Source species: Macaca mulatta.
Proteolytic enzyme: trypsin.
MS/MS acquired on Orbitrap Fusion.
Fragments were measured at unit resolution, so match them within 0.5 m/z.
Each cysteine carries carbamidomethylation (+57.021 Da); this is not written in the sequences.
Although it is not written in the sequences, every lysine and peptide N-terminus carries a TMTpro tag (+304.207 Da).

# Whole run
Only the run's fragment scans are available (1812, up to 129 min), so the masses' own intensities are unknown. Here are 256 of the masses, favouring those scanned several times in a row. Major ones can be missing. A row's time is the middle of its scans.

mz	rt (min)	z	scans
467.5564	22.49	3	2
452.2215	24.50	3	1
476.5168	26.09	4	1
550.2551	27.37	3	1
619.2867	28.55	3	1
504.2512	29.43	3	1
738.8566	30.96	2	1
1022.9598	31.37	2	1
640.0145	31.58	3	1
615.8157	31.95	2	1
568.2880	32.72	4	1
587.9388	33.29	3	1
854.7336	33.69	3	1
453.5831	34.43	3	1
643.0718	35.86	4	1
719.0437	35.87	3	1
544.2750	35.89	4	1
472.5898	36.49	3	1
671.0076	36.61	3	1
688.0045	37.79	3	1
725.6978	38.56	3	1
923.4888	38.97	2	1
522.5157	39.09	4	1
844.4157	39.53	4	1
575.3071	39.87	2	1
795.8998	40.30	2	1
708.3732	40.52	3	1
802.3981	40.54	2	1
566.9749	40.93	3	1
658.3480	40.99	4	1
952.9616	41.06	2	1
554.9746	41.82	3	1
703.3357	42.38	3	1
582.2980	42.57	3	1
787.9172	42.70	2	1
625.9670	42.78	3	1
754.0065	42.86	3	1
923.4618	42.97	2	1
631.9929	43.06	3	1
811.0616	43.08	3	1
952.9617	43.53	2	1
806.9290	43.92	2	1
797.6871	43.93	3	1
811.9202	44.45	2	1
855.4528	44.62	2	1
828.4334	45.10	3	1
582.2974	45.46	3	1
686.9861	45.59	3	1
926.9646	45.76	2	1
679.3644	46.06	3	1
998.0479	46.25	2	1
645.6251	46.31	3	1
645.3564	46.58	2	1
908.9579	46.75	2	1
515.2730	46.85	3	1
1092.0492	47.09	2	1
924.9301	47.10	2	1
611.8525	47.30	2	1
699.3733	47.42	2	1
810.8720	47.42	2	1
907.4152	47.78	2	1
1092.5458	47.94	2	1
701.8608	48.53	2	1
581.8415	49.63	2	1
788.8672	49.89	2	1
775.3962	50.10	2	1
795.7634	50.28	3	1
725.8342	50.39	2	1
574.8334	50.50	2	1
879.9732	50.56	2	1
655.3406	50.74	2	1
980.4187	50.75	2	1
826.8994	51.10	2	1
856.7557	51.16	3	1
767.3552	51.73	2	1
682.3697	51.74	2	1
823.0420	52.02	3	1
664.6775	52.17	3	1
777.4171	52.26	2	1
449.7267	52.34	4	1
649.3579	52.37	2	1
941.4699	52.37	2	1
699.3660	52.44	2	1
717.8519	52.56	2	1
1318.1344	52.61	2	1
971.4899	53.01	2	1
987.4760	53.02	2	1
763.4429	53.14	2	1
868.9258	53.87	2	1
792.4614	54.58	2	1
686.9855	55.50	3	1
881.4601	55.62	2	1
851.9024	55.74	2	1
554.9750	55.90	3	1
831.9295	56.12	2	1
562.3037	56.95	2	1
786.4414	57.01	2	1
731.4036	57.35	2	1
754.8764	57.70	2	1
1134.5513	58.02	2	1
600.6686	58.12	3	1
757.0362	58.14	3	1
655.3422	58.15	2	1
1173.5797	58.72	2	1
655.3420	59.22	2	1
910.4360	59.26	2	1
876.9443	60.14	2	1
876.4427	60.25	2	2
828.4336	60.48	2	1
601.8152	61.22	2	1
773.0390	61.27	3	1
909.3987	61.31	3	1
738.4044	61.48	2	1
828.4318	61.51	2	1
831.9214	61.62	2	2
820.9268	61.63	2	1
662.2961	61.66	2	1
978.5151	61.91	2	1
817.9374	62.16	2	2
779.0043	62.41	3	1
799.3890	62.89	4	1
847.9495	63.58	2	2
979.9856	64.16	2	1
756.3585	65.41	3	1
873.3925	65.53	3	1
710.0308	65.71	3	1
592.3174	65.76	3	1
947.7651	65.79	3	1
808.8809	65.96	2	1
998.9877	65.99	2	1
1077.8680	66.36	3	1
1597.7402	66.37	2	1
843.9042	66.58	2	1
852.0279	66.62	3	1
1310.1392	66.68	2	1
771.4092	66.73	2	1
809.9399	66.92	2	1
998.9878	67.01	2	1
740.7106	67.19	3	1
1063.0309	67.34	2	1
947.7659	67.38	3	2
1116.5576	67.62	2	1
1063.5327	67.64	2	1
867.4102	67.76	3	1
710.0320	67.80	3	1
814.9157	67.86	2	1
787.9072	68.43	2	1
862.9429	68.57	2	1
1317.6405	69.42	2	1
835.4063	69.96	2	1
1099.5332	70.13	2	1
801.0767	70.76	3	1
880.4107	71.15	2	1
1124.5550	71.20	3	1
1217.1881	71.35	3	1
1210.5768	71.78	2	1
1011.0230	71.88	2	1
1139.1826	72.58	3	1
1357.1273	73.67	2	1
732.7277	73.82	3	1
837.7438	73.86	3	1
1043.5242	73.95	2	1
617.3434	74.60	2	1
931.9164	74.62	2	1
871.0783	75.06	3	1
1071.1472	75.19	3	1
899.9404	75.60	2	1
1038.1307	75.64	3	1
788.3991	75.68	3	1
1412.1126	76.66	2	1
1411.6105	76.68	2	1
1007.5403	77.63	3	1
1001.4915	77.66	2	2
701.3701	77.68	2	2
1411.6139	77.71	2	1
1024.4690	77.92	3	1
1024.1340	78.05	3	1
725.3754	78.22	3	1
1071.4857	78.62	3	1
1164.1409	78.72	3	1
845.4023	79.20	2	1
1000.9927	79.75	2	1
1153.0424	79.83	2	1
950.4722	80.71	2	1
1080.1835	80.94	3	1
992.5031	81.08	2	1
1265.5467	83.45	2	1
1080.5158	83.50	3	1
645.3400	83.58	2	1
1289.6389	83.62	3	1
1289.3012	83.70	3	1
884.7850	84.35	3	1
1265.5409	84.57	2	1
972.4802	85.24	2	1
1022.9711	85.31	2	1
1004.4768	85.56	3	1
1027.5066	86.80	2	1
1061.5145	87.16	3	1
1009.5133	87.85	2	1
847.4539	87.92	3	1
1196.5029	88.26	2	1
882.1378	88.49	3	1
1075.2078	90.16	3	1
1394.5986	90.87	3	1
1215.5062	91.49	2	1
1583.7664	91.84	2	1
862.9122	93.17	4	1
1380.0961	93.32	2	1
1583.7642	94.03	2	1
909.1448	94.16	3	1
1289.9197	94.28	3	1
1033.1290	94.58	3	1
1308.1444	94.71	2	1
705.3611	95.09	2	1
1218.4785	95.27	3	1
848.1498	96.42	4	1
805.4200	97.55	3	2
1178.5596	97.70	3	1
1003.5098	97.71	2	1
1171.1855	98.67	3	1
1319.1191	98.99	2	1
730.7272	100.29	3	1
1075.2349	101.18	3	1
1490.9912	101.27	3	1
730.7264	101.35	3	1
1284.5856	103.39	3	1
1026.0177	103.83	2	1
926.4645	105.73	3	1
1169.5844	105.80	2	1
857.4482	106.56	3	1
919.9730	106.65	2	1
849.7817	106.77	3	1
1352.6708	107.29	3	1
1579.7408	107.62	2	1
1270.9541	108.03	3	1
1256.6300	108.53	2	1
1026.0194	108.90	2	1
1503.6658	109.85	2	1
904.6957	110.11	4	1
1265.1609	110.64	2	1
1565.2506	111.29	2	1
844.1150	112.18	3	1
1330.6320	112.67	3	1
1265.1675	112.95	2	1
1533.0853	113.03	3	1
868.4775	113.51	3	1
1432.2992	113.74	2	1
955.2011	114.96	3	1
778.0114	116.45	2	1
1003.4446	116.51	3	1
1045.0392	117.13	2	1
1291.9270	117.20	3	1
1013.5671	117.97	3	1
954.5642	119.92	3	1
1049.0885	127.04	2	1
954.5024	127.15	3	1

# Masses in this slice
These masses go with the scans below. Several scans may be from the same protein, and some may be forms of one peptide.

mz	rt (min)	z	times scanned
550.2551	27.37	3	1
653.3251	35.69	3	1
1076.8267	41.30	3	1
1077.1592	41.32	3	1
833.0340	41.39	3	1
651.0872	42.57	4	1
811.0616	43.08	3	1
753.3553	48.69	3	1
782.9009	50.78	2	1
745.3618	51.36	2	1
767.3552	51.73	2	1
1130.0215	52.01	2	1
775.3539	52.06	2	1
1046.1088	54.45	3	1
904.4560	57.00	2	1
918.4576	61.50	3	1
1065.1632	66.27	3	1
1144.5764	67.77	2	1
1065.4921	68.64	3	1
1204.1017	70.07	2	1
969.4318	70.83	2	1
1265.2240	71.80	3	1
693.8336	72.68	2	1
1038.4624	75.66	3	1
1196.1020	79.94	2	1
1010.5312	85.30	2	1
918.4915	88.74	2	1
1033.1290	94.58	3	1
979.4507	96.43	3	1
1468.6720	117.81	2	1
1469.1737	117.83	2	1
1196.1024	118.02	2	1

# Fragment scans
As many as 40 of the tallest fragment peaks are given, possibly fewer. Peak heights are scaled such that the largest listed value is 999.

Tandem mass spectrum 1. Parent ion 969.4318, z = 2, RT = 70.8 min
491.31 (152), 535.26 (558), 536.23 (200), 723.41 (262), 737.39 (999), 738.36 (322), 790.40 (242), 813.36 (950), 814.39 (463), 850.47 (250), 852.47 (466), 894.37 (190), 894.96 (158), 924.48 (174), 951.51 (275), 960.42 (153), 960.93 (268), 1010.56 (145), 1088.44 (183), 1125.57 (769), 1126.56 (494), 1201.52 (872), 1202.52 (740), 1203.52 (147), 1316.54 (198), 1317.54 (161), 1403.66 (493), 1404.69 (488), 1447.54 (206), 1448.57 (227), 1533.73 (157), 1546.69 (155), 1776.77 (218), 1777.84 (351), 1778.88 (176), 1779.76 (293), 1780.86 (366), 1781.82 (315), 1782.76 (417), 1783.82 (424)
Possible identities: {"SVMDICDYDESSGR": "99%"}
Source protein: Dipeptidyl peptidase 4 (DPP4, F6VRB0)
Identified fragments: 491.31 -> b2; 535.26 -> y5; 536.23 -> y5 iso1; 737.39 -> b4; 738.36 -> b4 iso1; 813.36 -> y7; 814.39 -> y7 iso1; 850.47 -> b5; 960.42 -> parent-H2O(2+); 1010.56 -> b6; 1088.44 -> y9; 1125.57 -> b7; 1126.56 -> b7 iso1; 1201.52 -> y10; 1202.52 -> y10 iso1; 1316.54 -> y11; 1317.54 -> y11 iso1; 1403.66 -> b9; 1404.69 -> b9 iso1; 1447.54 -> y12; 1448.57 -> y12 iso1; 1546.69 -> y13

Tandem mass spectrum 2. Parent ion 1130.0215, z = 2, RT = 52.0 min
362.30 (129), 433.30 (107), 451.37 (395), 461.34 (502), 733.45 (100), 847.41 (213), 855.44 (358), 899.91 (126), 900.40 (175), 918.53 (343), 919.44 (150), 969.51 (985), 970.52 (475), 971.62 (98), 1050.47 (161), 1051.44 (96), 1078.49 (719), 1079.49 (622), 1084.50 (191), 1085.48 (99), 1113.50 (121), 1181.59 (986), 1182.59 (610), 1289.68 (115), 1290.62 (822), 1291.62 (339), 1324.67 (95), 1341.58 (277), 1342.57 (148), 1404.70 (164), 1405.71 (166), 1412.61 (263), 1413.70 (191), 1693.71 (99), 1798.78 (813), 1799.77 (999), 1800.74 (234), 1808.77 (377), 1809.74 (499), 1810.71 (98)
Possible identities: {"GVPCEACPN[Deamidated]NCEDK": "75%", "GVPCEACPNN[Deamidated]CEDK": "20%"}
Localization is not certain.
Source protein: Cysteine-rich secretory protein 1 (CRISP1, Q9XSD3)
Identified fragments for the first candidate: 362.30 -> b1; 433.30 -> a2 or y1-H2O; 451.37 -> y1; 461.34 -> b2; 847.41 -> b5; 855.44 -> y4; 899.91 -> y12(2+); 918.53 -> b6; 919.44 -> b6 iso1; 969.51 -> y5; 970.52 -> y5 iso1; 1050.47 -> a7; 1078.49 -> b7; 1079.49 -> b7 iso1; 1084.50 -> y6; 1085.48 -> y6 iso1; 1181.59 -> y7; 1182.59 -> y7 iso1; 1290.62 -> b9; 1291.62 -> b9 iso1; 1324.67 -> y8-NH3; 1341.58 -> y8; 1342.57 -> y8 iso1; 1404.70 -> b10; 1405.71 -> b10 iso1; 1412.61 -> y9; 1413.70 -> y9 iso1; 1693.71 -> b12; 1798.78 -> y12; 1799.77 -> y12 iso1; 1808.77 -> b13; 1809.74 -> b13 iso1

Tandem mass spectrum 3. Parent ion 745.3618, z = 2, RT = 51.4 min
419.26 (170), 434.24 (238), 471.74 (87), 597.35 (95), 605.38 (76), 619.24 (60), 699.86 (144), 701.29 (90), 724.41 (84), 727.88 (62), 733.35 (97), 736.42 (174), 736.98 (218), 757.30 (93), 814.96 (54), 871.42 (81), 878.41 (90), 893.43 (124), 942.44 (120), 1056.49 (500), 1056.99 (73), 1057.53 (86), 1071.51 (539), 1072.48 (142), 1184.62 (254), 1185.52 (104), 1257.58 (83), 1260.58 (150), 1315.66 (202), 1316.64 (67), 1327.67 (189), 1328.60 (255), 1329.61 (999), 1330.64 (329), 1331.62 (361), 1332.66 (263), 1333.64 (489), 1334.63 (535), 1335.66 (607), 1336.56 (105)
Possible identities: {"EYCNAEIMR": "99%"}
Source protein: a variant or close relative of Inactive ribonuclease-like protein 9 (RNASE9, Q7YRH3)
Identified fragments: 419.26 -> y3; 434.24 -> b1; 597.35 -> b2; 619.24 -> y5; 733.35 -> y6; 736.42 -> parent-H2O(2+); 757.30 -> b3; 871.42 -> b4; 893.43 -> y7; 942.44 -> b5; 1056.49 -> y8; 1071.51 -> b6; 1072.48 -> b6 iso1; 1184.62 -> b7; 1185.52 -> b7 iso1; 1315.66 -> b8; 1316.64 -> b8 iso1

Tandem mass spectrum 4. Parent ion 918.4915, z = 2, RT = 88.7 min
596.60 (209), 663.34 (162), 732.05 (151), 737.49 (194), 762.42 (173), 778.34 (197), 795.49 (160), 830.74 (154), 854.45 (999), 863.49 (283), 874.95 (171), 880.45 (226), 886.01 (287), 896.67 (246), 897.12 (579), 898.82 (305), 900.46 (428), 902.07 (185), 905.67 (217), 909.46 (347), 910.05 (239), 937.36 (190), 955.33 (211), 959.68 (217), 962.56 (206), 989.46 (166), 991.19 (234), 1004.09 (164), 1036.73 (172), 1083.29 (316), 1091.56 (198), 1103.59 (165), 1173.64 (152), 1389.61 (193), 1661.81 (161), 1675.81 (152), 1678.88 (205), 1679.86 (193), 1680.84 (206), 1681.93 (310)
Possible identities: {"AASEAEVEQLLSER": "55%"}
Source protein: Legumain (LGMN, G7MZ11), if the peptide is right
Identified fragments: 663.34 -> b4; 863.49 -> b6; 909.46 -> parent-H2O(2+); 962.56 -> b7; 1091.56 -> b8; 1173.64 -> y10; 1389.61 -> y12; 1661.81 -> b13

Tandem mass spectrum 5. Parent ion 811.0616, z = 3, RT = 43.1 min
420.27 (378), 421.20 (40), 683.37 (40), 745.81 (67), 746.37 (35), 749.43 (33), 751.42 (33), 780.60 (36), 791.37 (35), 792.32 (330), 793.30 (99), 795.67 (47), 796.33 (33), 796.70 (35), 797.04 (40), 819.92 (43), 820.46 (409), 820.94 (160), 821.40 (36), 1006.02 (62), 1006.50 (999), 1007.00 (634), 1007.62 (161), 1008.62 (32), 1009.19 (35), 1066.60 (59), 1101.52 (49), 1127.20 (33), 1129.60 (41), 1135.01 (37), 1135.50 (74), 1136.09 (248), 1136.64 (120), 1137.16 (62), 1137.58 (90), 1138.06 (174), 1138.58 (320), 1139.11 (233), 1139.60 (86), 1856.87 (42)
Possible identities: {"DPCDGVTCRPQETCK": "90%"}
Source protein: VWFD domain-containing protein (F7GIC0)
Identified fragments: 420.27 -> b1; 792.32 -> b4 or y10(2+); 796.33 -> b11(2+); 820.46 -> y11(2+); 1006.50 -> y14(2+); 1066.60 -> y6

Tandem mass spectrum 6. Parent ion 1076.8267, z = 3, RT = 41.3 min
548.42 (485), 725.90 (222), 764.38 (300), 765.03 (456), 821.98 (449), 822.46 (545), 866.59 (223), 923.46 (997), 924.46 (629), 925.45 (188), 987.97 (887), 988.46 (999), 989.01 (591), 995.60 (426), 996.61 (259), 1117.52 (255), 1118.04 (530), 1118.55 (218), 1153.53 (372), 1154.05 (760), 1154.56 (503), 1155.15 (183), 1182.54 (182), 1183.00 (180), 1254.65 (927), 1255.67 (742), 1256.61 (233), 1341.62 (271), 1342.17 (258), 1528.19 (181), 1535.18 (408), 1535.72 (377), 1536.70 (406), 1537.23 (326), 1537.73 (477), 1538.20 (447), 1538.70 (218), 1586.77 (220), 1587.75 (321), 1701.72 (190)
Possible identities: {"SQQCDGKDDCGDGSDEASCPK": "90%"}
Source protein: matriptase (ST14, A0A1D5Q0D6)
Identified fragments: 548.42 -> y2; 764.38 -> b8(2+); 821.98 -> b9(2+); 866.59 -> y5; 923.46 -> b5; 924.46 -> b5 iso1; 987.97 -> b12(2+); 995.60 -> y6; 996.61 -> y6 iso1; 1117.52 -> b15(2+); 1153.53 -> y16(2+); 1254.65 -> y9; 1255.67 -> y9 iso1; 1586.77 -> y12; 1701.72 -> y13

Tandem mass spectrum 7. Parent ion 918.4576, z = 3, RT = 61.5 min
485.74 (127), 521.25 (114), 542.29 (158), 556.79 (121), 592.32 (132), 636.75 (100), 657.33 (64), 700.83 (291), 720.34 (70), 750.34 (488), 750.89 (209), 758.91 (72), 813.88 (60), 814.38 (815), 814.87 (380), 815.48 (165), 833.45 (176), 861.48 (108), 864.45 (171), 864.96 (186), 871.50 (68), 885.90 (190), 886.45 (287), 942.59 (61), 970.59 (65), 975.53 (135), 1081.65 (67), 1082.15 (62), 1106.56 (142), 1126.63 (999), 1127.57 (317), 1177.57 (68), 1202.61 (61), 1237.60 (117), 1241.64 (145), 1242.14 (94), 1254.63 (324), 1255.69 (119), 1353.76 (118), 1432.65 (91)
Possible identities: {"DGDGALHAACQVQPSATLDAAQPR": "99%"}
Source protein: Superoxide dismutase [Cu-Zn] (SOD3, F7H9D9)
Identified fragments: 485.74 -> b7(2+); 521.25 -> b8(2+); 542.29 -> y5; 556.79 -> b9(2+); 592.32 -> b3; 636.75 -> b10(2+); 657.33 -> y6; 700.83 -> b11(2+); 720.34 -> b5; 750.34 -> b12(2+); 814.38 -> b13(2+); 833.45 -> b6; 871.50 -> y8; 970.59 -> b7; 1081.65 -> y21(2+); 1106.56 -> b19(2+); 1126.63 -> y11; 1127.57 -> y11 iso1; 1177.57 -> b21(2+); 1237.60 -> y12-NH3; 1241.64 -> b22(2+); 1254.63 -> y12; 1255.69 -> y12 iso1; 1353.76 -> y13

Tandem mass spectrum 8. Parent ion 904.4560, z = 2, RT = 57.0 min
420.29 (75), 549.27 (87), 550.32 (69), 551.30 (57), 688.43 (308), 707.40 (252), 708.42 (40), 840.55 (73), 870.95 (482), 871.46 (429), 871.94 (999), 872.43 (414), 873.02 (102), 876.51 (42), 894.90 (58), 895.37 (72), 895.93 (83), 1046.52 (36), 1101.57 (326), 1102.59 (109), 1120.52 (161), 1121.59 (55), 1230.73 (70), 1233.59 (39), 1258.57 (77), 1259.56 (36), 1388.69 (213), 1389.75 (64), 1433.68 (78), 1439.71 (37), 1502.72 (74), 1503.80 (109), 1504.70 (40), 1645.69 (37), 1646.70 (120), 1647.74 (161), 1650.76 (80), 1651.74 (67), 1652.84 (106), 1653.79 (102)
Possible identities: {"DSAEPNSDLAESIR": "90%"}
Source protein: Superoxide dismutase [Cu-Zn] (SOD3, F7H9D9)
Identified fragments: 420.29 -> b1; 688.43 -> y6; 707.40 -> b4; 708.42 -> b4 iso1; 895.37 -> parent-H2O(2+); 1101.57 -> y10; 1102.59 -> y10 iso1; 1120.52 -> b8; 1121.59 -> b8 iso1; 1230.73 -> y11; 1233.59 -> b9; 1388.69 -> y13; 1389.75 -> y13 iso1; 1433.68 -> b11; 1502.72 -> b12-H2O; 1503.80 -> b12-NH3; 1504.70 -> b12-NH3 iso1

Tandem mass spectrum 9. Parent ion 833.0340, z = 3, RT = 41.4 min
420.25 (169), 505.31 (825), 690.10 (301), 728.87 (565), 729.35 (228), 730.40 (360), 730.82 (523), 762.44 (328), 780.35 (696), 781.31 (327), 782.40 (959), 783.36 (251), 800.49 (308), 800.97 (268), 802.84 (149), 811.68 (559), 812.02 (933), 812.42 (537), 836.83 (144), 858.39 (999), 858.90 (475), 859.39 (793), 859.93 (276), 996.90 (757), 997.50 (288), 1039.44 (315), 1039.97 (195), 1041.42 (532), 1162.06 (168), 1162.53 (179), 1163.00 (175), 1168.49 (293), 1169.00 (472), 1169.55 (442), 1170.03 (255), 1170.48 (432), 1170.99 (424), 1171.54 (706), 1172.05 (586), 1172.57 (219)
Possible identities: {"DCSDGSDEKDCDCGLR": "90%"}
Source protein: matriptase (ST14, A0A1D5Q0D6)
Identified fragments: 420.25 -> b1; 505.31 -> y4; 728.87 -> y9(2+); 780.35 -> y6; 781.31 -> y6 iso1; 782.40 -> b4; 783.36 -> b4 iso1; 858.39 -> y12(2+); 996.90 -> b12(2+); 1039.44 -> y15(2+); 1041.42 -> b7; 1162.06 -> b15(2+)

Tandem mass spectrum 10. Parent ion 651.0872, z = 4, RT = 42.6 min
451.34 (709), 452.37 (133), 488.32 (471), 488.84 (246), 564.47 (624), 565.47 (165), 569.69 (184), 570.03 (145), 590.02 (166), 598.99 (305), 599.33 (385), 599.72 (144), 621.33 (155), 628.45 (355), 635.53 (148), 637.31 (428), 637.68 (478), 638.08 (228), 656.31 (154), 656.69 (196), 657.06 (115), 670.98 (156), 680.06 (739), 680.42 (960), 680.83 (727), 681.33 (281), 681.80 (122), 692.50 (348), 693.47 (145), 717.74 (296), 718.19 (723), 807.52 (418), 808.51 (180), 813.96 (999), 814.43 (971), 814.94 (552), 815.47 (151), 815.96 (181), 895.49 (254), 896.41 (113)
Possible identities: {"TECAEPPRDEHPADGALK": "90%"}
Source protein: Serine/threonine-protein phosphatase (PPP5C, F6Z8L2)
Identified fragments: 451.34 -> y1; 452.37 -> y1 iso1; 564.47 -> y2; 565.47 -> y2 iso1; 599.33 -> b13(3+); 621.33 -> y9(2+); 635.53 -> y3; 637.68 -> b14(3+); 692.50 -> y4; 693.47 -> y4 iso1; 807.52 -> y5; 808.51 -> y5 iso1; 813.96 -> b11(2+); 895.49 -> b5; 896.41 -> b5 iso1

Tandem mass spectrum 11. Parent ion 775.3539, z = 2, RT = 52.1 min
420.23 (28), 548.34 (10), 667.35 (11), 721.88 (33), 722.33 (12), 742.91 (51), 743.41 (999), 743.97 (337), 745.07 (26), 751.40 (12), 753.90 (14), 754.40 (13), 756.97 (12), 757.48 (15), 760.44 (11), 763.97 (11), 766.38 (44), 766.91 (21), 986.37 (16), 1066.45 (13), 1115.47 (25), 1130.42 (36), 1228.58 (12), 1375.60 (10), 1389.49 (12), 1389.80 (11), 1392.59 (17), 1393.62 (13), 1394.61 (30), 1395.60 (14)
Possible identities: {"DYCNEEIM[Oxidation]R": "98%"}
Source protein: Inactive ribonuclease-like protein 9 (RNASE9, Q7YRH3)
Identified fragments: 420.23 -> b1; 743.41 -> b3; 766.38 -> parent-H2O(2+); 986.37 -> b5; 1115.47 -> b6; 1130.42 -> y8; 1228.58 -> b7; 1375.60 -> b8

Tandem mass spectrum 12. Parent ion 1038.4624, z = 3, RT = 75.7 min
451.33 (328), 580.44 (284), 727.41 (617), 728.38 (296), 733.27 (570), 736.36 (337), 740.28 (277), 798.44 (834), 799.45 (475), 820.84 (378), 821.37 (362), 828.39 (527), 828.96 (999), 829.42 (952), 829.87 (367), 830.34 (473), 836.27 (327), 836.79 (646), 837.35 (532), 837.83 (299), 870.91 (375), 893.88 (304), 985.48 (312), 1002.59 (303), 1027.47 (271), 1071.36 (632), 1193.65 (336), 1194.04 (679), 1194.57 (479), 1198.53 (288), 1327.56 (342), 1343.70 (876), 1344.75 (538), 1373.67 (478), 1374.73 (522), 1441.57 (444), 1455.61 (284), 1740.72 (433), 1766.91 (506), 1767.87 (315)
Possible identities: {"NADMSEDMQ[Deamidated]QDAVDCATQAM[Oxidation]EK": "80%"}
Source protein: Dynein light chain (DYNLL2, H9ELW3), if the peptide is right
Identified fragments: 451.33 -> y1; 580.44 -> y2; 727.41 -> y3; 728.38 -> y3 iso1; 736.36 -> b4; 798.44 -> y4; 799.45 -> y4 iso1; 821.37 -> b12(2+); 870.91 -> b13(2+); 893.88 -> y13(2+); 1027.47 -> y6; 1194.04 -> b19(2+); 1198.53 -> b8; 1327.56 -> b9; 1373.67 -> y9; 1455.61 -> b10; 1740.72 -> b13

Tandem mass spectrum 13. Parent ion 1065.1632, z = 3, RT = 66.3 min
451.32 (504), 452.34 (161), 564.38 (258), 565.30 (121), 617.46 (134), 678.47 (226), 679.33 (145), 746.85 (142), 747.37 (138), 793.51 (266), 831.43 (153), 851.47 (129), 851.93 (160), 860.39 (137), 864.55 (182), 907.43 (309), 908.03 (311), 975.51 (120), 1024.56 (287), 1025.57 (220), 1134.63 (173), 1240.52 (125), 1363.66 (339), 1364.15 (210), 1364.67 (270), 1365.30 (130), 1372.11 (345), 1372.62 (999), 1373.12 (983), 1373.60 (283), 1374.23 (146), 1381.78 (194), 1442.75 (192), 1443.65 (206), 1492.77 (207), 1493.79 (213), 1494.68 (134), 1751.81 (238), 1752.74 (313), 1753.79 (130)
Possible identities: {"LQADQNCTQECVSDSECADNLK": "99%"}
Source protein: WAP four-disulfide core domain protein 2 (WFDC2, F7HII1)
Identified fragments: 451.32 -> y1; 452.34 -> y1 iso1; 564.38 -> y2; 565.30 -> y2 iso1; 617.46 -> b3; 678.47 -> y3; 746.85 -> b10(2+); 793.51 -> y4; 851.47 -> y12(2+); 860.39 -> b5; 864.55 -> y5; 1024.56 -> y6; 1025.57 -> y6 iso1; 1134.63 -> b7; 1240.52 -> y8; 1363.66 -> b9; 1372.11 -> b21(2+); 1442.75 -> y10; 1443.65 -> y10 iso1; 1492.77 -> b10; 1493.79 -> b10 iso1; 1751.81 -> b12; 1752.74 -> b12 iso1

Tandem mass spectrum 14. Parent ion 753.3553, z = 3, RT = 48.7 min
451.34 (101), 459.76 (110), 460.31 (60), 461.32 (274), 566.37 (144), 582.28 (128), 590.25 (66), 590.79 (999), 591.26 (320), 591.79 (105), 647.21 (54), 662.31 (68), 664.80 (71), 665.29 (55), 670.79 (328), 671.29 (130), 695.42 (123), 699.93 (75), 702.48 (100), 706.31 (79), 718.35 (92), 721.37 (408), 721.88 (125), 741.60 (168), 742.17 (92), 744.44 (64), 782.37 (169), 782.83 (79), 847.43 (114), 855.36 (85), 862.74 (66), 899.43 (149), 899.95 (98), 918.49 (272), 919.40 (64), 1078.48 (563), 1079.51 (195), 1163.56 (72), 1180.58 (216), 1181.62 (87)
Possible identities: {"GVPCEACPNNCEDK": "99%"}
Source protein: Cysteine-rich secretory protein 1 (CRISP1, Q9XSD3)
Identified fragments: 451.34 -> y1; 459.76 -> b6(2+); 461.32 -> b2; 566.37 -> y2; 590.79 -> y7(2+); 670.79 -> y8(2+); 695.42 -> y3; 702.48 -> b10(2+); 706.31 -> y9(2+); 718.35 -> b4; 782.37 -> b11(2+); 847.43 -> b5; 855.36 -> y4; 899.43 -> y12(2+); 918.49 -> b6; 919.40 -> b6 iso1; 1078.48 -> b7; 1079.51 -> b7 iso1; 1163.56 -> y7-NH3; 1180.58 -> y7; 1181.62 -> y7 iso1

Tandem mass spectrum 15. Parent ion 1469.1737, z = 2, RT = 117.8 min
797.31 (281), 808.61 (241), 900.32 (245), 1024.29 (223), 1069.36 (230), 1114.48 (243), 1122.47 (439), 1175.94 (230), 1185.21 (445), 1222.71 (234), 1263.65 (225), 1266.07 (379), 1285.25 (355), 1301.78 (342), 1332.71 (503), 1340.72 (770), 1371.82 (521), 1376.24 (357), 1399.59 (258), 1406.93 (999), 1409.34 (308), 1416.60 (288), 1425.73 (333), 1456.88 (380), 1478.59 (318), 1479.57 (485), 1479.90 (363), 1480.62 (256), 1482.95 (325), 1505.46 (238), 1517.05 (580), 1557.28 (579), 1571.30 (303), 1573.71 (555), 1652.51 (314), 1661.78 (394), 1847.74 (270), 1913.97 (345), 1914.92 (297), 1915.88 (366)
Possible identities: {"ESFEGQMTEDNIEVGICNEAGFR with an M+1 precursor": "45%", "ESFEGQMTEDN[Deamidated]IEVGICNEAGFR": "10%"}
Deamidation and a 13C precursor both add about 1 Da.
Source protein: Proteasome subunit alpha type (PSMA2, A0A1D5QZ56), if the peptide is right
Identified fragments for the first candidate: 797.31 -> b4; 1122.47 -> y10; 1478.59 -> y13; 1913.97 -> b14; 1914.92 -> b14 iso1

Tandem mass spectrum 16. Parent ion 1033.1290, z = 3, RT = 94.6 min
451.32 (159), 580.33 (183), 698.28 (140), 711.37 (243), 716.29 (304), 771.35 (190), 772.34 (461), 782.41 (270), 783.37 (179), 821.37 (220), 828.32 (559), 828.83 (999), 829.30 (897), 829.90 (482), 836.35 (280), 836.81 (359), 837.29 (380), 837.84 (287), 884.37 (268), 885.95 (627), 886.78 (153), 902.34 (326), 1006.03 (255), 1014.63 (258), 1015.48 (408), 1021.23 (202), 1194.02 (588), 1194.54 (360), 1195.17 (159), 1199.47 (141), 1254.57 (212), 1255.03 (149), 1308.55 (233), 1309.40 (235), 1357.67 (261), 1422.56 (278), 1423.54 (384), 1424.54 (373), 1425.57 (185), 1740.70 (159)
Possible identities: {"N[Deamidated]ADMSEDMQQDAVDCATQAMEK": "75%"}
Source protein: Dynein light chain (DYNLL2, H9ELW3), if the peptide is right
Identified fragments: 451.32 -> y1; 580.33 -> y2; 711.37 -> y3; 782.41 -> y4; 821.37 -> b12(2+); 885.95 -> y13(2+); 1015.48 -> y15(2+); 1194.02 -> b19(2+); 1199.47 -> b8; 1309.40 -> b9-H2O; 1357.67 -> y9; 1740.70 -> b13

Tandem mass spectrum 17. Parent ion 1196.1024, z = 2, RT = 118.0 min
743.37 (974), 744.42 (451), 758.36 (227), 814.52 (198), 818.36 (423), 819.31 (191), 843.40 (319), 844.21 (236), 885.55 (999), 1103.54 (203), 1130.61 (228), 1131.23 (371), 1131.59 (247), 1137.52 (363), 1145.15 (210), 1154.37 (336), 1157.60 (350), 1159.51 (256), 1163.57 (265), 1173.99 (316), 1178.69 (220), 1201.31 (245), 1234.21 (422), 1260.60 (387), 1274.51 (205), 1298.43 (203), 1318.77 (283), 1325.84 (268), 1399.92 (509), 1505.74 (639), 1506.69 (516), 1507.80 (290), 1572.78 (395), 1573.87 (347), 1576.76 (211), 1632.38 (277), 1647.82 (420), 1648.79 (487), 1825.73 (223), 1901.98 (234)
Possible identities: {"GQVGGDVNVEMDAAPGVDLSR with an M+1 precursor": "90%"}
Source protein: Keratin, type I cytoskeletal 14 (KRT15, F7H312) (or a close relative)
Identified fragments: 743.37 -> y7; 744.42 -> y7 iso1; 814.52 -> y8; 818.36 -> b6; 819.31 -> b6 iso1; 885.55 -> y9; 1130.61 -> b9; 1131.59 -> y11; 1260.60 -> y12; 1505.74 -> b12; 1506.69 -> b12 iso1; 1572.78 -> y15; 1573.87 -> y15 iso1; 1576.76 -> b13; 1647.82 -> b14; 1648.79 -> b14 iso1

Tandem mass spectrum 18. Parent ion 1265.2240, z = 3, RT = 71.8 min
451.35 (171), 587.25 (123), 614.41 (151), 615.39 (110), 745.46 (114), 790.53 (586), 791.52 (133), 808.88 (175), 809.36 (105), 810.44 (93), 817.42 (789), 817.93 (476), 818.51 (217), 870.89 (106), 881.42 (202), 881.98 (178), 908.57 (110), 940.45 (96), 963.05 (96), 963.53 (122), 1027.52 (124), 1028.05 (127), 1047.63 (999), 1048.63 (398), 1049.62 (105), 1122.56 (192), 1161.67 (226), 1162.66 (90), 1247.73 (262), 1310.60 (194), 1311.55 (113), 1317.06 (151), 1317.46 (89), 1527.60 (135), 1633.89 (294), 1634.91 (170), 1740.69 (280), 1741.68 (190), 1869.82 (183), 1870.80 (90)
Possible identities: {"TCEN[Deamidated]GPDCAGCNVEYQPCNTNPCPELK": "85%"}
Source protein: Semaphorin-5A (SEMA5A, F6TR62)
Identified fragments: 451.35 -> y1; 790.53 -> y4; 791.52 -> y4 iso1; 817.42 -> y11(2+); 870.89 -> b13(2+); 881.42 -> y12(2+); 963.05 -> y13(2+); 1027.52 -> y14(2+); 1047.63 -> y6; 1048.63 -> y6 iso1; 1161.67 -> y7; 1162.66 -> y7 iso1; 1310.60 -> b9; 1311.55 -> b9 iso1; 1317.06 -> b20(2+); 1527.60 -> b11; 1633.89 -> y11; 1634.91 -> y11 iso1; 1740.69 -> b13; 1741.68 -> b13 iso1; 1869.82 -> b14; 1870.80 -> b14 iso1

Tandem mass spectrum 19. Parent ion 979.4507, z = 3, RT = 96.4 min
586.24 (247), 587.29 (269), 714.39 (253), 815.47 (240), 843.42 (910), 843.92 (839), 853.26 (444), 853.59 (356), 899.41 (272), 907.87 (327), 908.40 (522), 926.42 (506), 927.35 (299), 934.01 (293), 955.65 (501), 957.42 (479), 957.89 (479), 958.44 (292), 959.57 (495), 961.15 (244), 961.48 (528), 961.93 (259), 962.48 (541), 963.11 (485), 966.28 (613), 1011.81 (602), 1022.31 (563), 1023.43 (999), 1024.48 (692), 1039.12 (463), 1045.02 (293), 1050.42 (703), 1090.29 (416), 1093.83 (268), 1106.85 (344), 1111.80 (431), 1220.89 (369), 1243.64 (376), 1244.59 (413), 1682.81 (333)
Possible identities: {"ESFEGQMTEDNIEVGICNEAGFR": "60%"}
Source protein: Proteasome subunit alpha type (PSMA2, A0A1D5QZ56), if the peptide is right
Identified fragments: 843.42 -> b12(2+); 853.26 -> y7; 908.40 -> b13(2+); 957.42 -> b14(2+); 966.28 -> y8; 1023.43 -> y9; 1024.48 -> y9 iso1

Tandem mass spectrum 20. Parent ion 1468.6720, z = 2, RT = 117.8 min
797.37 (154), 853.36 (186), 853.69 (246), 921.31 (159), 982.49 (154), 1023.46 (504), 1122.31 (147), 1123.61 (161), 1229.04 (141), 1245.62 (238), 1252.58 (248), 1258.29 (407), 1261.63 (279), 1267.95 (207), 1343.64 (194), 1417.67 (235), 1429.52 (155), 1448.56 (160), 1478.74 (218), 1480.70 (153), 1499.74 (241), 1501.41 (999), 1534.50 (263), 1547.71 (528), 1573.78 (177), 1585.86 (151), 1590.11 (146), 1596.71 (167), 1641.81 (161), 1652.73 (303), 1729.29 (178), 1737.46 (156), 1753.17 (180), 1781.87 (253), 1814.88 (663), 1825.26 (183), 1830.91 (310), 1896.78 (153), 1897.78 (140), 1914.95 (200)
Possible identities: {"ESFEGQMTEDNIEVGICNEAGFR": "90%"}
Source protein: Proteasome subunit alpha type (PSMA2, A0A1D5QZ56)
Identified fragments: 797.37 -> b4 or y14(2+); 853.36 -> y7; 982.49 -> b6; 1023.46 -> y9; 1343.64 -> b9; 1478.74 -> y13; 1814.88 -> b13

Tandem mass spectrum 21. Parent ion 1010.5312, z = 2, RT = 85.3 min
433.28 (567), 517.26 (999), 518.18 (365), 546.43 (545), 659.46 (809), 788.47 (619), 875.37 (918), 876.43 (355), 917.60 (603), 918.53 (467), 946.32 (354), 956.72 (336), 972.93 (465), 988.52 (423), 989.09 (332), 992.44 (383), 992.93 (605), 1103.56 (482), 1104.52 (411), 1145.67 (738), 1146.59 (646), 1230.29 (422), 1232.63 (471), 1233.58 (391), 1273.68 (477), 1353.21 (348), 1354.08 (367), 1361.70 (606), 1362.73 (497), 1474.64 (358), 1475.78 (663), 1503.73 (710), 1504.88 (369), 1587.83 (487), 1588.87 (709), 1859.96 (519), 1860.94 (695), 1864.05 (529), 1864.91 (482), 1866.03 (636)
Possible identities: {"QLLEEVEGATEPTGSR": "99%"}
Source protein: IGBP1 family member C (H9H5J9)
Identified fragments: 433.28 -> b1; 517.26 -> y5; 518.18 -> y5 iso1; 546.43 -> b2; 659.46 -> b3; 788.47 -> b4; 875.37 -> y9; 876.43 -> y9 iso1; 917.60 -> b5; 1103.56 -> y11; 1104.52 -> y11 iso1; 1145.67 -> b7; 1146.59 -> b7 iso1; 1232.63 -> y12; 1233.58 -> y12 iso1; 1273.68 -> b9; 1361.70 -> y13; 1362.73 -> y13 iso1; 1474.64 -> y14; 1503.73 -> b11; 1504.88 -> b11 iso1; 1587.83 -> y15

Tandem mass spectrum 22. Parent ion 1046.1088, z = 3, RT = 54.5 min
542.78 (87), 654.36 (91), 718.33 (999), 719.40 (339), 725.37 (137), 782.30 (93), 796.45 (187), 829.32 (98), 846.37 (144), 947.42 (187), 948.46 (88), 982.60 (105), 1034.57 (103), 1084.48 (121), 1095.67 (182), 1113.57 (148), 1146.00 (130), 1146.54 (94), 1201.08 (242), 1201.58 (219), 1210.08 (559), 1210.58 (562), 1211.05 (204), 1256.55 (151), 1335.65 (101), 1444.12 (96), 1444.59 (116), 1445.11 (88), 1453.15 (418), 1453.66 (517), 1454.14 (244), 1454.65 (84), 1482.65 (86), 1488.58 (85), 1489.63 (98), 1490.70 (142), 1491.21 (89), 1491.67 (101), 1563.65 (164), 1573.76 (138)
Possible identities: {"YGEAASTECNSVCFGDHTQPCGGDGR": "90%"}
Source protein: Kremen protein (KREMEN1, A0A5F7ZPN7)
Identified fragments: 542.78 -> y10(2+); 654.36 -> b3; 718.33 -> y7; 719.40 -> y7 iso1; 725.37 -> b4; 782.30 -> y14(2+); 796.45 -> b5; 829.32 -> y8-NH3; 846.37 -> y8; 947.42 -> y9; 948.46 -> y9 iso1; 1084.48 -> y10; 1095.67 -> b17(2+); 1113.57 -> b8; 1146.00 -> b18(2+); 1201.08 -> b19-H2O(2+); 1210.08 -> b19(2+); 1256.55 -> y12; 1444.12 -> b24-H2O(2+); 1453.15 -> b24(2+); 1563.65 -> y14; 1573.76 -> b12

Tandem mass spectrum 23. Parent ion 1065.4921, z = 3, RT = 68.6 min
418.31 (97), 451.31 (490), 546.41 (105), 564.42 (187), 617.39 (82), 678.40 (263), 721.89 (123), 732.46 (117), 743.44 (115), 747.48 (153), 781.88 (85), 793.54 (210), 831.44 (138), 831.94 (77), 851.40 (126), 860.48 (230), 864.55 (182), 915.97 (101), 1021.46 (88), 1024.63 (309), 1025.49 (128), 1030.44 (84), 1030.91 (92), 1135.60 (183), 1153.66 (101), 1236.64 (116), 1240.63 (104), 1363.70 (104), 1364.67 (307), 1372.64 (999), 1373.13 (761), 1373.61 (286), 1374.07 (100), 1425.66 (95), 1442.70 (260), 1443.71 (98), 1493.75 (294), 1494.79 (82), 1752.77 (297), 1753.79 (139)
Compared with scan 13, this peptide measures about 0.99 Da heavier. Recurring here: scan 13's y1, y2, y4, y5, y6, y8, y10 and y12(2+).
Possible identities: {"LQADQN[Deamidated]CTQECVSDSECADNLK": "85%", "LQADQNCTQ[Deamidated]ECVSDSECADNLK": "10%", "LQADQ[Deamidated]NCTQECVSDSECADNLK": "5%"}
Localization is not certain.
Source protein: WAP four-disulfide core domain protein 2 (WFDC2, F7HII1)
Identified fragments for the first candidate: 418.31 -> b1; 451.31 -> y1; 546.41 -> b2; 564.42 -> y2; 617.39 -> b3; 678.40 -> y3 or y9(2+); 721.89 -> y10(2+); 732.46 -> b4; 747.48 -> b10(2+); 793.54 -> y4; 851.40 -> y12(2+); 860.48 -> b5; 864.55 -> y5; 915.97 -> y13(2+); 1021.46 -> b15(2+) or y15-H2O(2+); 1024.63 -> y6; 1025.49 -> y6 iso1; 1030.91 -> y15(2+); 1135.60 -> b7; 1153.66 -> y7; 1236.64 -> b8; 1240.63 -> y8; 1363.70 -> b21-H2O(2+); 1364.67 -> b9; 1372.64 -> b21(2+); 1425.66 -> y10-NH3; 1442.70 -> y10; 1443.71 -> y10 iso1; 1493.75 -> b10; 1494.79 -> b10 iso1; 1752.77 -> b12; 1753.79 -> b12 iso1

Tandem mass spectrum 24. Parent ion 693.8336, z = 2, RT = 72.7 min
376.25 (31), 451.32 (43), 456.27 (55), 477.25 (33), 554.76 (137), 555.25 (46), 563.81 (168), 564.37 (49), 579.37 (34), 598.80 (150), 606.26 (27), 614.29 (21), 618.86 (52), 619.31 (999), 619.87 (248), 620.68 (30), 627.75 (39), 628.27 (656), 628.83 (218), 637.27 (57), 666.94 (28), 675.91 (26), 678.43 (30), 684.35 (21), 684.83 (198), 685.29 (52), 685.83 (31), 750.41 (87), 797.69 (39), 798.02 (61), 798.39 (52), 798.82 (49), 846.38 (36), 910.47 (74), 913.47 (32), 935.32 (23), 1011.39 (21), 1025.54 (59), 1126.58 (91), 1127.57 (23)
Possible identities: {"ATCLCDTEI": "99%"}
Source protein: Cysteine-rich secretory protein 1 (CRISP1, Q9XSD3)
Identified fragments: 376.25 -> b1; 619.31 -> b3-H2O; 637.27 -> y5; 684.83 -> parent-H2O(2+); 750.41 -> y6 or b4; 1011.39 -> y8; 1025.54 -> b6; 1126.58 -> b7; 1127.57 -> b7 iso1

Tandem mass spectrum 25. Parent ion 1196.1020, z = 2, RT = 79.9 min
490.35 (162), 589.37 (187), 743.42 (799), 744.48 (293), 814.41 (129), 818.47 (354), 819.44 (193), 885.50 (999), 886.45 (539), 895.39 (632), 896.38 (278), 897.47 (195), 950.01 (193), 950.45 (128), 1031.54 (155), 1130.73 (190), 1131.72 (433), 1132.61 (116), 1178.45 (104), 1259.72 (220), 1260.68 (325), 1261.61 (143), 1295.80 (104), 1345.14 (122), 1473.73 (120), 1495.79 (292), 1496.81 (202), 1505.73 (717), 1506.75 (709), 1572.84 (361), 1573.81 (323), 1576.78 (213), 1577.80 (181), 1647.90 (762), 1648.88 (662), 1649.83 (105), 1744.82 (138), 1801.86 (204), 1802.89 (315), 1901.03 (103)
Possible identities: {"GQVGGDVNVEMDAAPGVDLSR with an M+1 precursor": "90%"}
Source protein: Keratin, type I cytoskeletal 14 (KRT15, F7H312) (or a close relative)
Identified fragments: 490.35 -> y4 or b2; 589.37 -> y5 or b3; 743.42 -> y7; 744.48 -> y7 iso1; 814.41 -> y8; 818.47 -> b6; 819.44 -> b6 iso1; 885.50 -> y9; 886.45 -> y9 iso1; 1031.54 -> b8; 1130.73 -> b9; 1131.72 -> y11; 1132.61 -> y11 iso1; 1259.72 -> b10; 1260.68 -> y12; 1261.61 -> y12 iso1; 1473.73 -> y14; 1505.73 -> b12; 1506.75 -> b12 iso1; 1572.84 -> y15; 1573.81 -> y15 iso1; 1576.78 -> b13; 1577.80 -> b13 iso1; 1647.90 -> b14; 1648.88 -> b14 iso1; 1744.82 -> y17; 1801.86 -> y18; 1901.03 -> y19 or b17

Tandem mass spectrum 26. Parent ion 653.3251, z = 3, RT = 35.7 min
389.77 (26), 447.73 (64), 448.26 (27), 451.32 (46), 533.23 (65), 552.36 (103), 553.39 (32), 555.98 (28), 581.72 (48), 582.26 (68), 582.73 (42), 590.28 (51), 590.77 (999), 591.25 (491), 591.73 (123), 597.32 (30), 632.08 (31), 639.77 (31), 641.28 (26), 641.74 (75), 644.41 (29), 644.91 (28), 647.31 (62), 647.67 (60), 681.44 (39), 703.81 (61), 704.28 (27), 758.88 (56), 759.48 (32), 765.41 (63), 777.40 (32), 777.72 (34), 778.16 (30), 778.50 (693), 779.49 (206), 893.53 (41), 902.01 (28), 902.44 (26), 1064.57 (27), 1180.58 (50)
Possible identities: {"YCHEGNDPETK": "99%"}
Source protein: Cysteine-rich secretory protein 1 (CRISP1, Q9XSD3)
Identified fragments: 389.77 -> y4(2+); 451.32 -> y1; 552.36 -> y2; 553.39 -> y2 iso1; 590.77 -> b7(2+); 597.32 -> y8(2+); 681.44 -> y3; 703.81 -> b9(2+); 765.41 -> b3; 778.50 -> y4; 779.49 -> y4 iso1; 893.53 -> y5; 1064.57 -> y7; 1180.58 -> b7

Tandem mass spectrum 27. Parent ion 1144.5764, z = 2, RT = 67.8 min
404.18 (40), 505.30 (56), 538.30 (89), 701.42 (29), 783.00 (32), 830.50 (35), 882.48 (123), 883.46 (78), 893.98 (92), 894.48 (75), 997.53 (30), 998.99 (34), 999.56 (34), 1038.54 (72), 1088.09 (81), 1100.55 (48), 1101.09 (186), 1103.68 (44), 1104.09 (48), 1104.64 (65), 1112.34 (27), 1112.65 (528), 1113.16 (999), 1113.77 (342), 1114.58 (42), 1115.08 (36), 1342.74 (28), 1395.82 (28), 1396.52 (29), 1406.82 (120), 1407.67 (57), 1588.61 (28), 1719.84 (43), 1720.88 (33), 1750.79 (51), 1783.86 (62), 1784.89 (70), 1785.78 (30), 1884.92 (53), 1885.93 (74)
Possible identities: {"VTPVENTM[Oxidation]VDQTDYSIR": "90%"}
Source protein: Ig-like domain-containing protein (LOC717432, A0A5F8A179)
Identified fragments: 404.18 -> b1; 505.30 -> b2; 538.30 -> y4; 701.42 -> b4; 830.50 -> b5; 882.48 -> y7; 883.46 -> y7 iso1; 997.53 -> y8; 1406.82 -> b10; 1407.67 -> b10 iso1; 1750.79 -> b13; 1783.86 -> y15; 1784.89 -> y15 iso1; 1884.92 -> y16; 1885.93 -> a14

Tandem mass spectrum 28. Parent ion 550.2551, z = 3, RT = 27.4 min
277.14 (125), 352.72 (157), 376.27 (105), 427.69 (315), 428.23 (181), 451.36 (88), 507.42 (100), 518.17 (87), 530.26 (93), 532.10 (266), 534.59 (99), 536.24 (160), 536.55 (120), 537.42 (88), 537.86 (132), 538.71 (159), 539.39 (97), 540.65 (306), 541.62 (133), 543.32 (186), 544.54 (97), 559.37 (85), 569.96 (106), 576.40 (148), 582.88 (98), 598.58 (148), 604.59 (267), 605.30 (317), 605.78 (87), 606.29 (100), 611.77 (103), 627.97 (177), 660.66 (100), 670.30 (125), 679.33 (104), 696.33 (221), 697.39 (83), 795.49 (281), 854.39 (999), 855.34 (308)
Possible identities: {"ACCVPSNEDHR": "99%"}
Source protein: Defensin beta 118 (DEFB118, Q95LI0)
Identified fragments: 376.27 -> b1; 427.69 -> y7(2+); 536.24 -> b2; 611.77 -> b8(2+); 670.30 -> y5; 696.33 -> b3; 697.39 -> b3 iso1; 795.49 -> b4; 854.39 -> y7; 855.34 -> y7 iso1

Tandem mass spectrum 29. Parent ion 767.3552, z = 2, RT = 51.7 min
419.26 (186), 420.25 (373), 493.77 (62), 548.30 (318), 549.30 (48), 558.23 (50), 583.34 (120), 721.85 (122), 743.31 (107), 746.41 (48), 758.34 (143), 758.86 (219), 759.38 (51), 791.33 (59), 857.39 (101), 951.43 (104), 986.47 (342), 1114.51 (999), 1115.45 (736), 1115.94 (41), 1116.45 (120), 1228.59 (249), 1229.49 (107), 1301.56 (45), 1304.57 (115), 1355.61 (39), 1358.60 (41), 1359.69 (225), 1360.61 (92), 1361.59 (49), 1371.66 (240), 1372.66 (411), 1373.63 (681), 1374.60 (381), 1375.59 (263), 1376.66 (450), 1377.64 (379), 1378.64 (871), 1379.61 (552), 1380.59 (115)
Relative to scan 11, the neutral mass is about 16.00 Da lighter. Recurring here: scan 11's b1, b3, b5 and b7. Shifted by that mass: that scan's b8 to 1359.69, y8 to 1114.51.
Possible identities: {"DYCNEEIMR": "99%"}
Source protein: Inactive ribonuclease-like protein 9 (RNASE9, Q7YRH3)
Identified fragments: 419.26 -> y3; 420.25 -> b1; 548.30 -> y4; 549.30 -> y4 iso1; 583.34 -> b2; 743.31 -> b3; 758.34 -> parent-H2O(2+); 791.33 -> y6; 857.39 -> b4; 951.43 -> y7; 986.47 -> b5; 1114.51 -> y8; 1228.59 -> b7; 1229.49 -> b7 iso1; 1359.69 -> b8; 1360.61 -> b8 iso1

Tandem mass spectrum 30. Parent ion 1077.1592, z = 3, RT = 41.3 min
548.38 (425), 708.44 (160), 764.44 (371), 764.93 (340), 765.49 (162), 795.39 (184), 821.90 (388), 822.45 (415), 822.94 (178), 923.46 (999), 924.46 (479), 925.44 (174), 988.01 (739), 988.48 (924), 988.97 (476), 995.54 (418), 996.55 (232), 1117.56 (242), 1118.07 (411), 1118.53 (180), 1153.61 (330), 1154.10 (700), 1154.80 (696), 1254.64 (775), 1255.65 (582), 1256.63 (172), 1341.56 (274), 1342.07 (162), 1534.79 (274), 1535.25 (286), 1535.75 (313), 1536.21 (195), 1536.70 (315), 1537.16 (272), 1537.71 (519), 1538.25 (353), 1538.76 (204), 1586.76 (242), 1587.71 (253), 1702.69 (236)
Possible identities: {"SQQCDGKDDCGDGSDEASCPK with an M+1 precursor": "50%", "SQ[Deamidated]QCDGKDDCGDGSDEASCPK": "15%", "SQQ[Deamidated]CDGKDDCGDGSDEASCPK": "15%"}
Source protein: matriptase (ST14, A0A1D5Q0D6), if the peptide is right
Identified fragments for the first candidate: 548.38 -> y2; 708.44 -> y3; 764.44 -> b8(2+); 795.39 -> y4; 821.90 -> b9(2+); 923.46 -> b5; 924.46 -> b5 iso1; 988.01 -> b12(2+); 995.54 -> y6; 996.55 -> y6 iso1; 1117.56 -> b15(2+); 1153.61 -> y16(2+); 1254.64 -> y9; 1255.65 -> y9 iso1; 1586.76 -> y12; 1587.71 -> y12 iso1

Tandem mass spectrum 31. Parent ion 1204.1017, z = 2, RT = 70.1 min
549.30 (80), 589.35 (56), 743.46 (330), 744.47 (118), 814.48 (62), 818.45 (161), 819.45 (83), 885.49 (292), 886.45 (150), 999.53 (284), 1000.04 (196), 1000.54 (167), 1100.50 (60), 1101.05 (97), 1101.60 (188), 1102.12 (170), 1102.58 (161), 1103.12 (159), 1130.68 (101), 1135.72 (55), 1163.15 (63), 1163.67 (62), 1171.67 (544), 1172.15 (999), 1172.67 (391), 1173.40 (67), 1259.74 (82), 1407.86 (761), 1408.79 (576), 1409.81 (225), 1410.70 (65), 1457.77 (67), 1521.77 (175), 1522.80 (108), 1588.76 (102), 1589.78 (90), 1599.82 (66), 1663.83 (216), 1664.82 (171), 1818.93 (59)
Possible identities: {"GQVGGDVNVEM[Oxidation]DAAPGVDLSR with an M+1 precursor": "90%"}
Source protein: Keratin, type I cytoskeletal 14 (KRT15, F7H312) (or a close relative)
Identified fragments: 743.46 -> y7; 744.47 -> y7 iso1; 814.48 -> y8; 818.45 -> b6; 819.45 -> b6 iso1; 885.49 -> y9; 886.45 -> y9 iso1; 1000.54 -> y10; 1130.68 -> b9; 1259.74 -> b10; 1521.77 -> b12; 1522.80 -> b12 iso1; 1588.76 -> y15; 1589.78 -> y15 iso1; 1663.83 -> b14; 1664.82 -> b14 iso1

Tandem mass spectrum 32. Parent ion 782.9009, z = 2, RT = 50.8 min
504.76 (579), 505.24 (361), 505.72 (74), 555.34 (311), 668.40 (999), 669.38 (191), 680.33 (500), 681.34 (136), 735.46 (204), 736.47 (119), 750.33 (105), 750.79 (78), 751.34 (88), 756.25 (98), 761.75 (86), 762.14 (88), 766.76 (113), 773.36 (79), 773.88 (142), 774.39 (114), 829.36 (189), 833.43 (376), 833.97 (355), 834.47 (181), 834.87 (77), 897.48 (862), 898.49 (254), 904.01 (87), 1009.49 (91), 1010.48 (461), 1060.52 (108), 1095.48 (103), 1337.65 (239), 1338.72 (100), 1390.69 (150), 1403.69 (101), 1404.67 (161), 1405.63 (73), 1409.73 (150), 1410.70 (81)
Possible identities: {"AENYDIPPADR": "90%"}
Source protein: Ubiquitin-like modifier-activating enzyme 1 (UBA1, A0A5F8A1T9)
Identified fragments: 505.24 -> b2; 555.34 -> y5; 668.40 -> y6; 669.38 -> y6 iso1; 773.88 -> parent-H2O(2+); 897.48 -> b5; 898.49 -> b5 iso1; 1010.48 -> b6; 1060.52 -> y9; 1390.69 -> b10

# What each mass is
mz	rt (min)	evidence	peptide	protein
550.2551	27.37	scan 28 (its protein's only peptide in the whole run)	ACCVPSNEDHR	DEFB118 (rests on one peptide)
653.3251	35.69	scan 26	YCHEGNDPETK	CRISP1
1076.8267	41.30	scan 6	SQQCDGKDDCGDGSDEASCPK	ST14
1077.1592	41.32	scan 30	SQQCDGKDDCGDGSDEASCPK with an M+1 precursor (uncertain)	ST14, if the peptide is right
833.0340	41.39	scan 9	DCSDGSDEKDCDCGLR	ST14
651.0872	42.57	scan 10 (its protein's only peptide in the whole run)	TECAEPPRDEHPADGALK	PPP5C (rests on one peptide)
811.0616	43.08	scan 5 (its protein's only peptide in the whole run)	DPCDGVTCRPQETCK	VWFD domain-containing protein (F7GIC0) (rests on one peptide)
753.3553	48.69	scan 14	GVPCEACPNNCEDK	CRISP1
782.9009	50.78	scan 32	AENYDIPPADR	UBA1
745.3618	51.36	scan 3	EYCNAEIMR	a variant or close relative of RNASE9
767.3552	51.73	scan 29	DYCNEEIMR	RNASE9
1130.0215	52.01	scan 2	GVPCEACPN[Deamidated]NCEDK (site uncertain)	CRISP1
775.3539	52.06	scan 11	DYCNEEIM[Oxidation]R	RNASE9
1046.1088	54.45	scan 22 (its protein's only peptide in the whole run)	YGEAASTECNSVCFGDHTQPCGGDGR	KREMEN1 (rests on one peptide)
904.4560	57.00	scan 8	DSAEPNSDLAESIR	SOD3
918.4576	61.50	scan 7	DGDGALHAACQVQPSATLDAAQPR	SOD3
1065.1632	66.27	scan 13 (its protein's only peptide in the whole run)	LQADQNCTQECVSDSECADNLK	WFDC2 (rests on one peptide)
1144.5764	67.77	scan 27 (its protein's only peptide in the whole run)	VTPVENTM[Oxidation]VDQTDYSIR	Ig-like domain-containing protein (A0A5F8A179) (rests on one peptide)
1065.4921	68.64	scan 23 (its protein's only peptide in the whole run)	LQADQN[Deamidated]CTQECVSDSECADNLK (site uncertain)	WFDC2 (rests on one peptide)
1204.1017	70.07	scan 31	GQVGGDVNVEM[Oxidation]DAAPGVDLSR with an M+1 precursor	KRT15 (or a close relative)
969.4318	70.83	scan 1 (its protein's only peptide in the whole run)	SVMDICDYDESSGR	DPP4 (rests on one peptide)
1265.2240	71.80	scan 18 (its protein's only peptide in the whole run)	TCEN[Deamidated]GPDCAGCNVEYQPCNTNPCPELK	SEMA5A (rests on one peptide)
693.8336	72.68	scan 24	ATCLCDTEI	CRISP1
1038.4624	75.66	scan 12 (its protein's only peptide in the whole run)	NADMSEDMQ[Deamidated]QDAVDCATQAM[Oxidation]EK (uncertain)	DYNLL2, if the peptide is right (rests on one peptide)
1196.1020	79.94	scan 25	GQVGGDVNVEMDAAPGVDLSR with an M+1 precursor	KRT15 (or a close relative)
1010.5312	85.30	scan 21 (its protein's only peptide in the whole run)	QLLEEVEGATEPTGSR	IGBP1 family member C (H9H5J9) (rests on one peptide)
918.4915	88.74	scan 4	AASEAEVEQLLSER (uncertain)	LGMN, if the peptide is right
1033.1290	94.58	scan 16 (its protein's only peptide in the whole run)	N[Deamidated]ADMSEDMQQDAVDCATQAMEK (uncertain)	DYNLL2, if the peptide is right (rests on one peptide)
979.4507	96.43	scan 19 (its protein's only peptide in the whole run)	ESFEGQMTEDNIEVGICNEAGFR (uncertain)	PSMA2, if the peptide is right (rests on one peptide)
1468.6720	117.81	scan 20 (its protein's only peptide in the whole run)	ESFEGQMTEDNIEVGICNEAGFR	PSMA2 (rests on one peptide)
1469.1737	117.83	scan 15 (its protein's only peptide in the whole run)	ESFEGQMTEDNIEVGICNEAGFR with an M+1 precursor (only a guess)	PSMA2, if the peptide is right (rests on one peptide)
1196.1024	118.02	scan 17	GQVGGDVNVEMDAAPGVDLSR with an M+1 precursor	KRT15 (or a close relative)

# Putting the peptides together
- Scans 2, 14, 24 and 26: 3 peptides of Cysteine-rich secretory protein 1 (CRISP1, Q9XSD3). These scans cover residues 175-185, 192-205 and 240-248 of its 249 residues.
- Scans 3, 11 and 29: 2 peptides of Inactive ribonuclease-like protein 9 (RNASE9, Q7YRH3) or of its close relatives.
- Scans 6 and 9: 2 peptides of matriptase (ST14, A0A1D5Q0D6). These scans cover residues 541-561 and 592-607 of its 962 residues. Scan 30 may belong here too.
- Scans 7 and 8: 2 peptides of Superoxide dismutase [Cu-Zn] (SOD3, F7H9D9). These scans cover residues 23-36 and 54-77 of its 240 residues.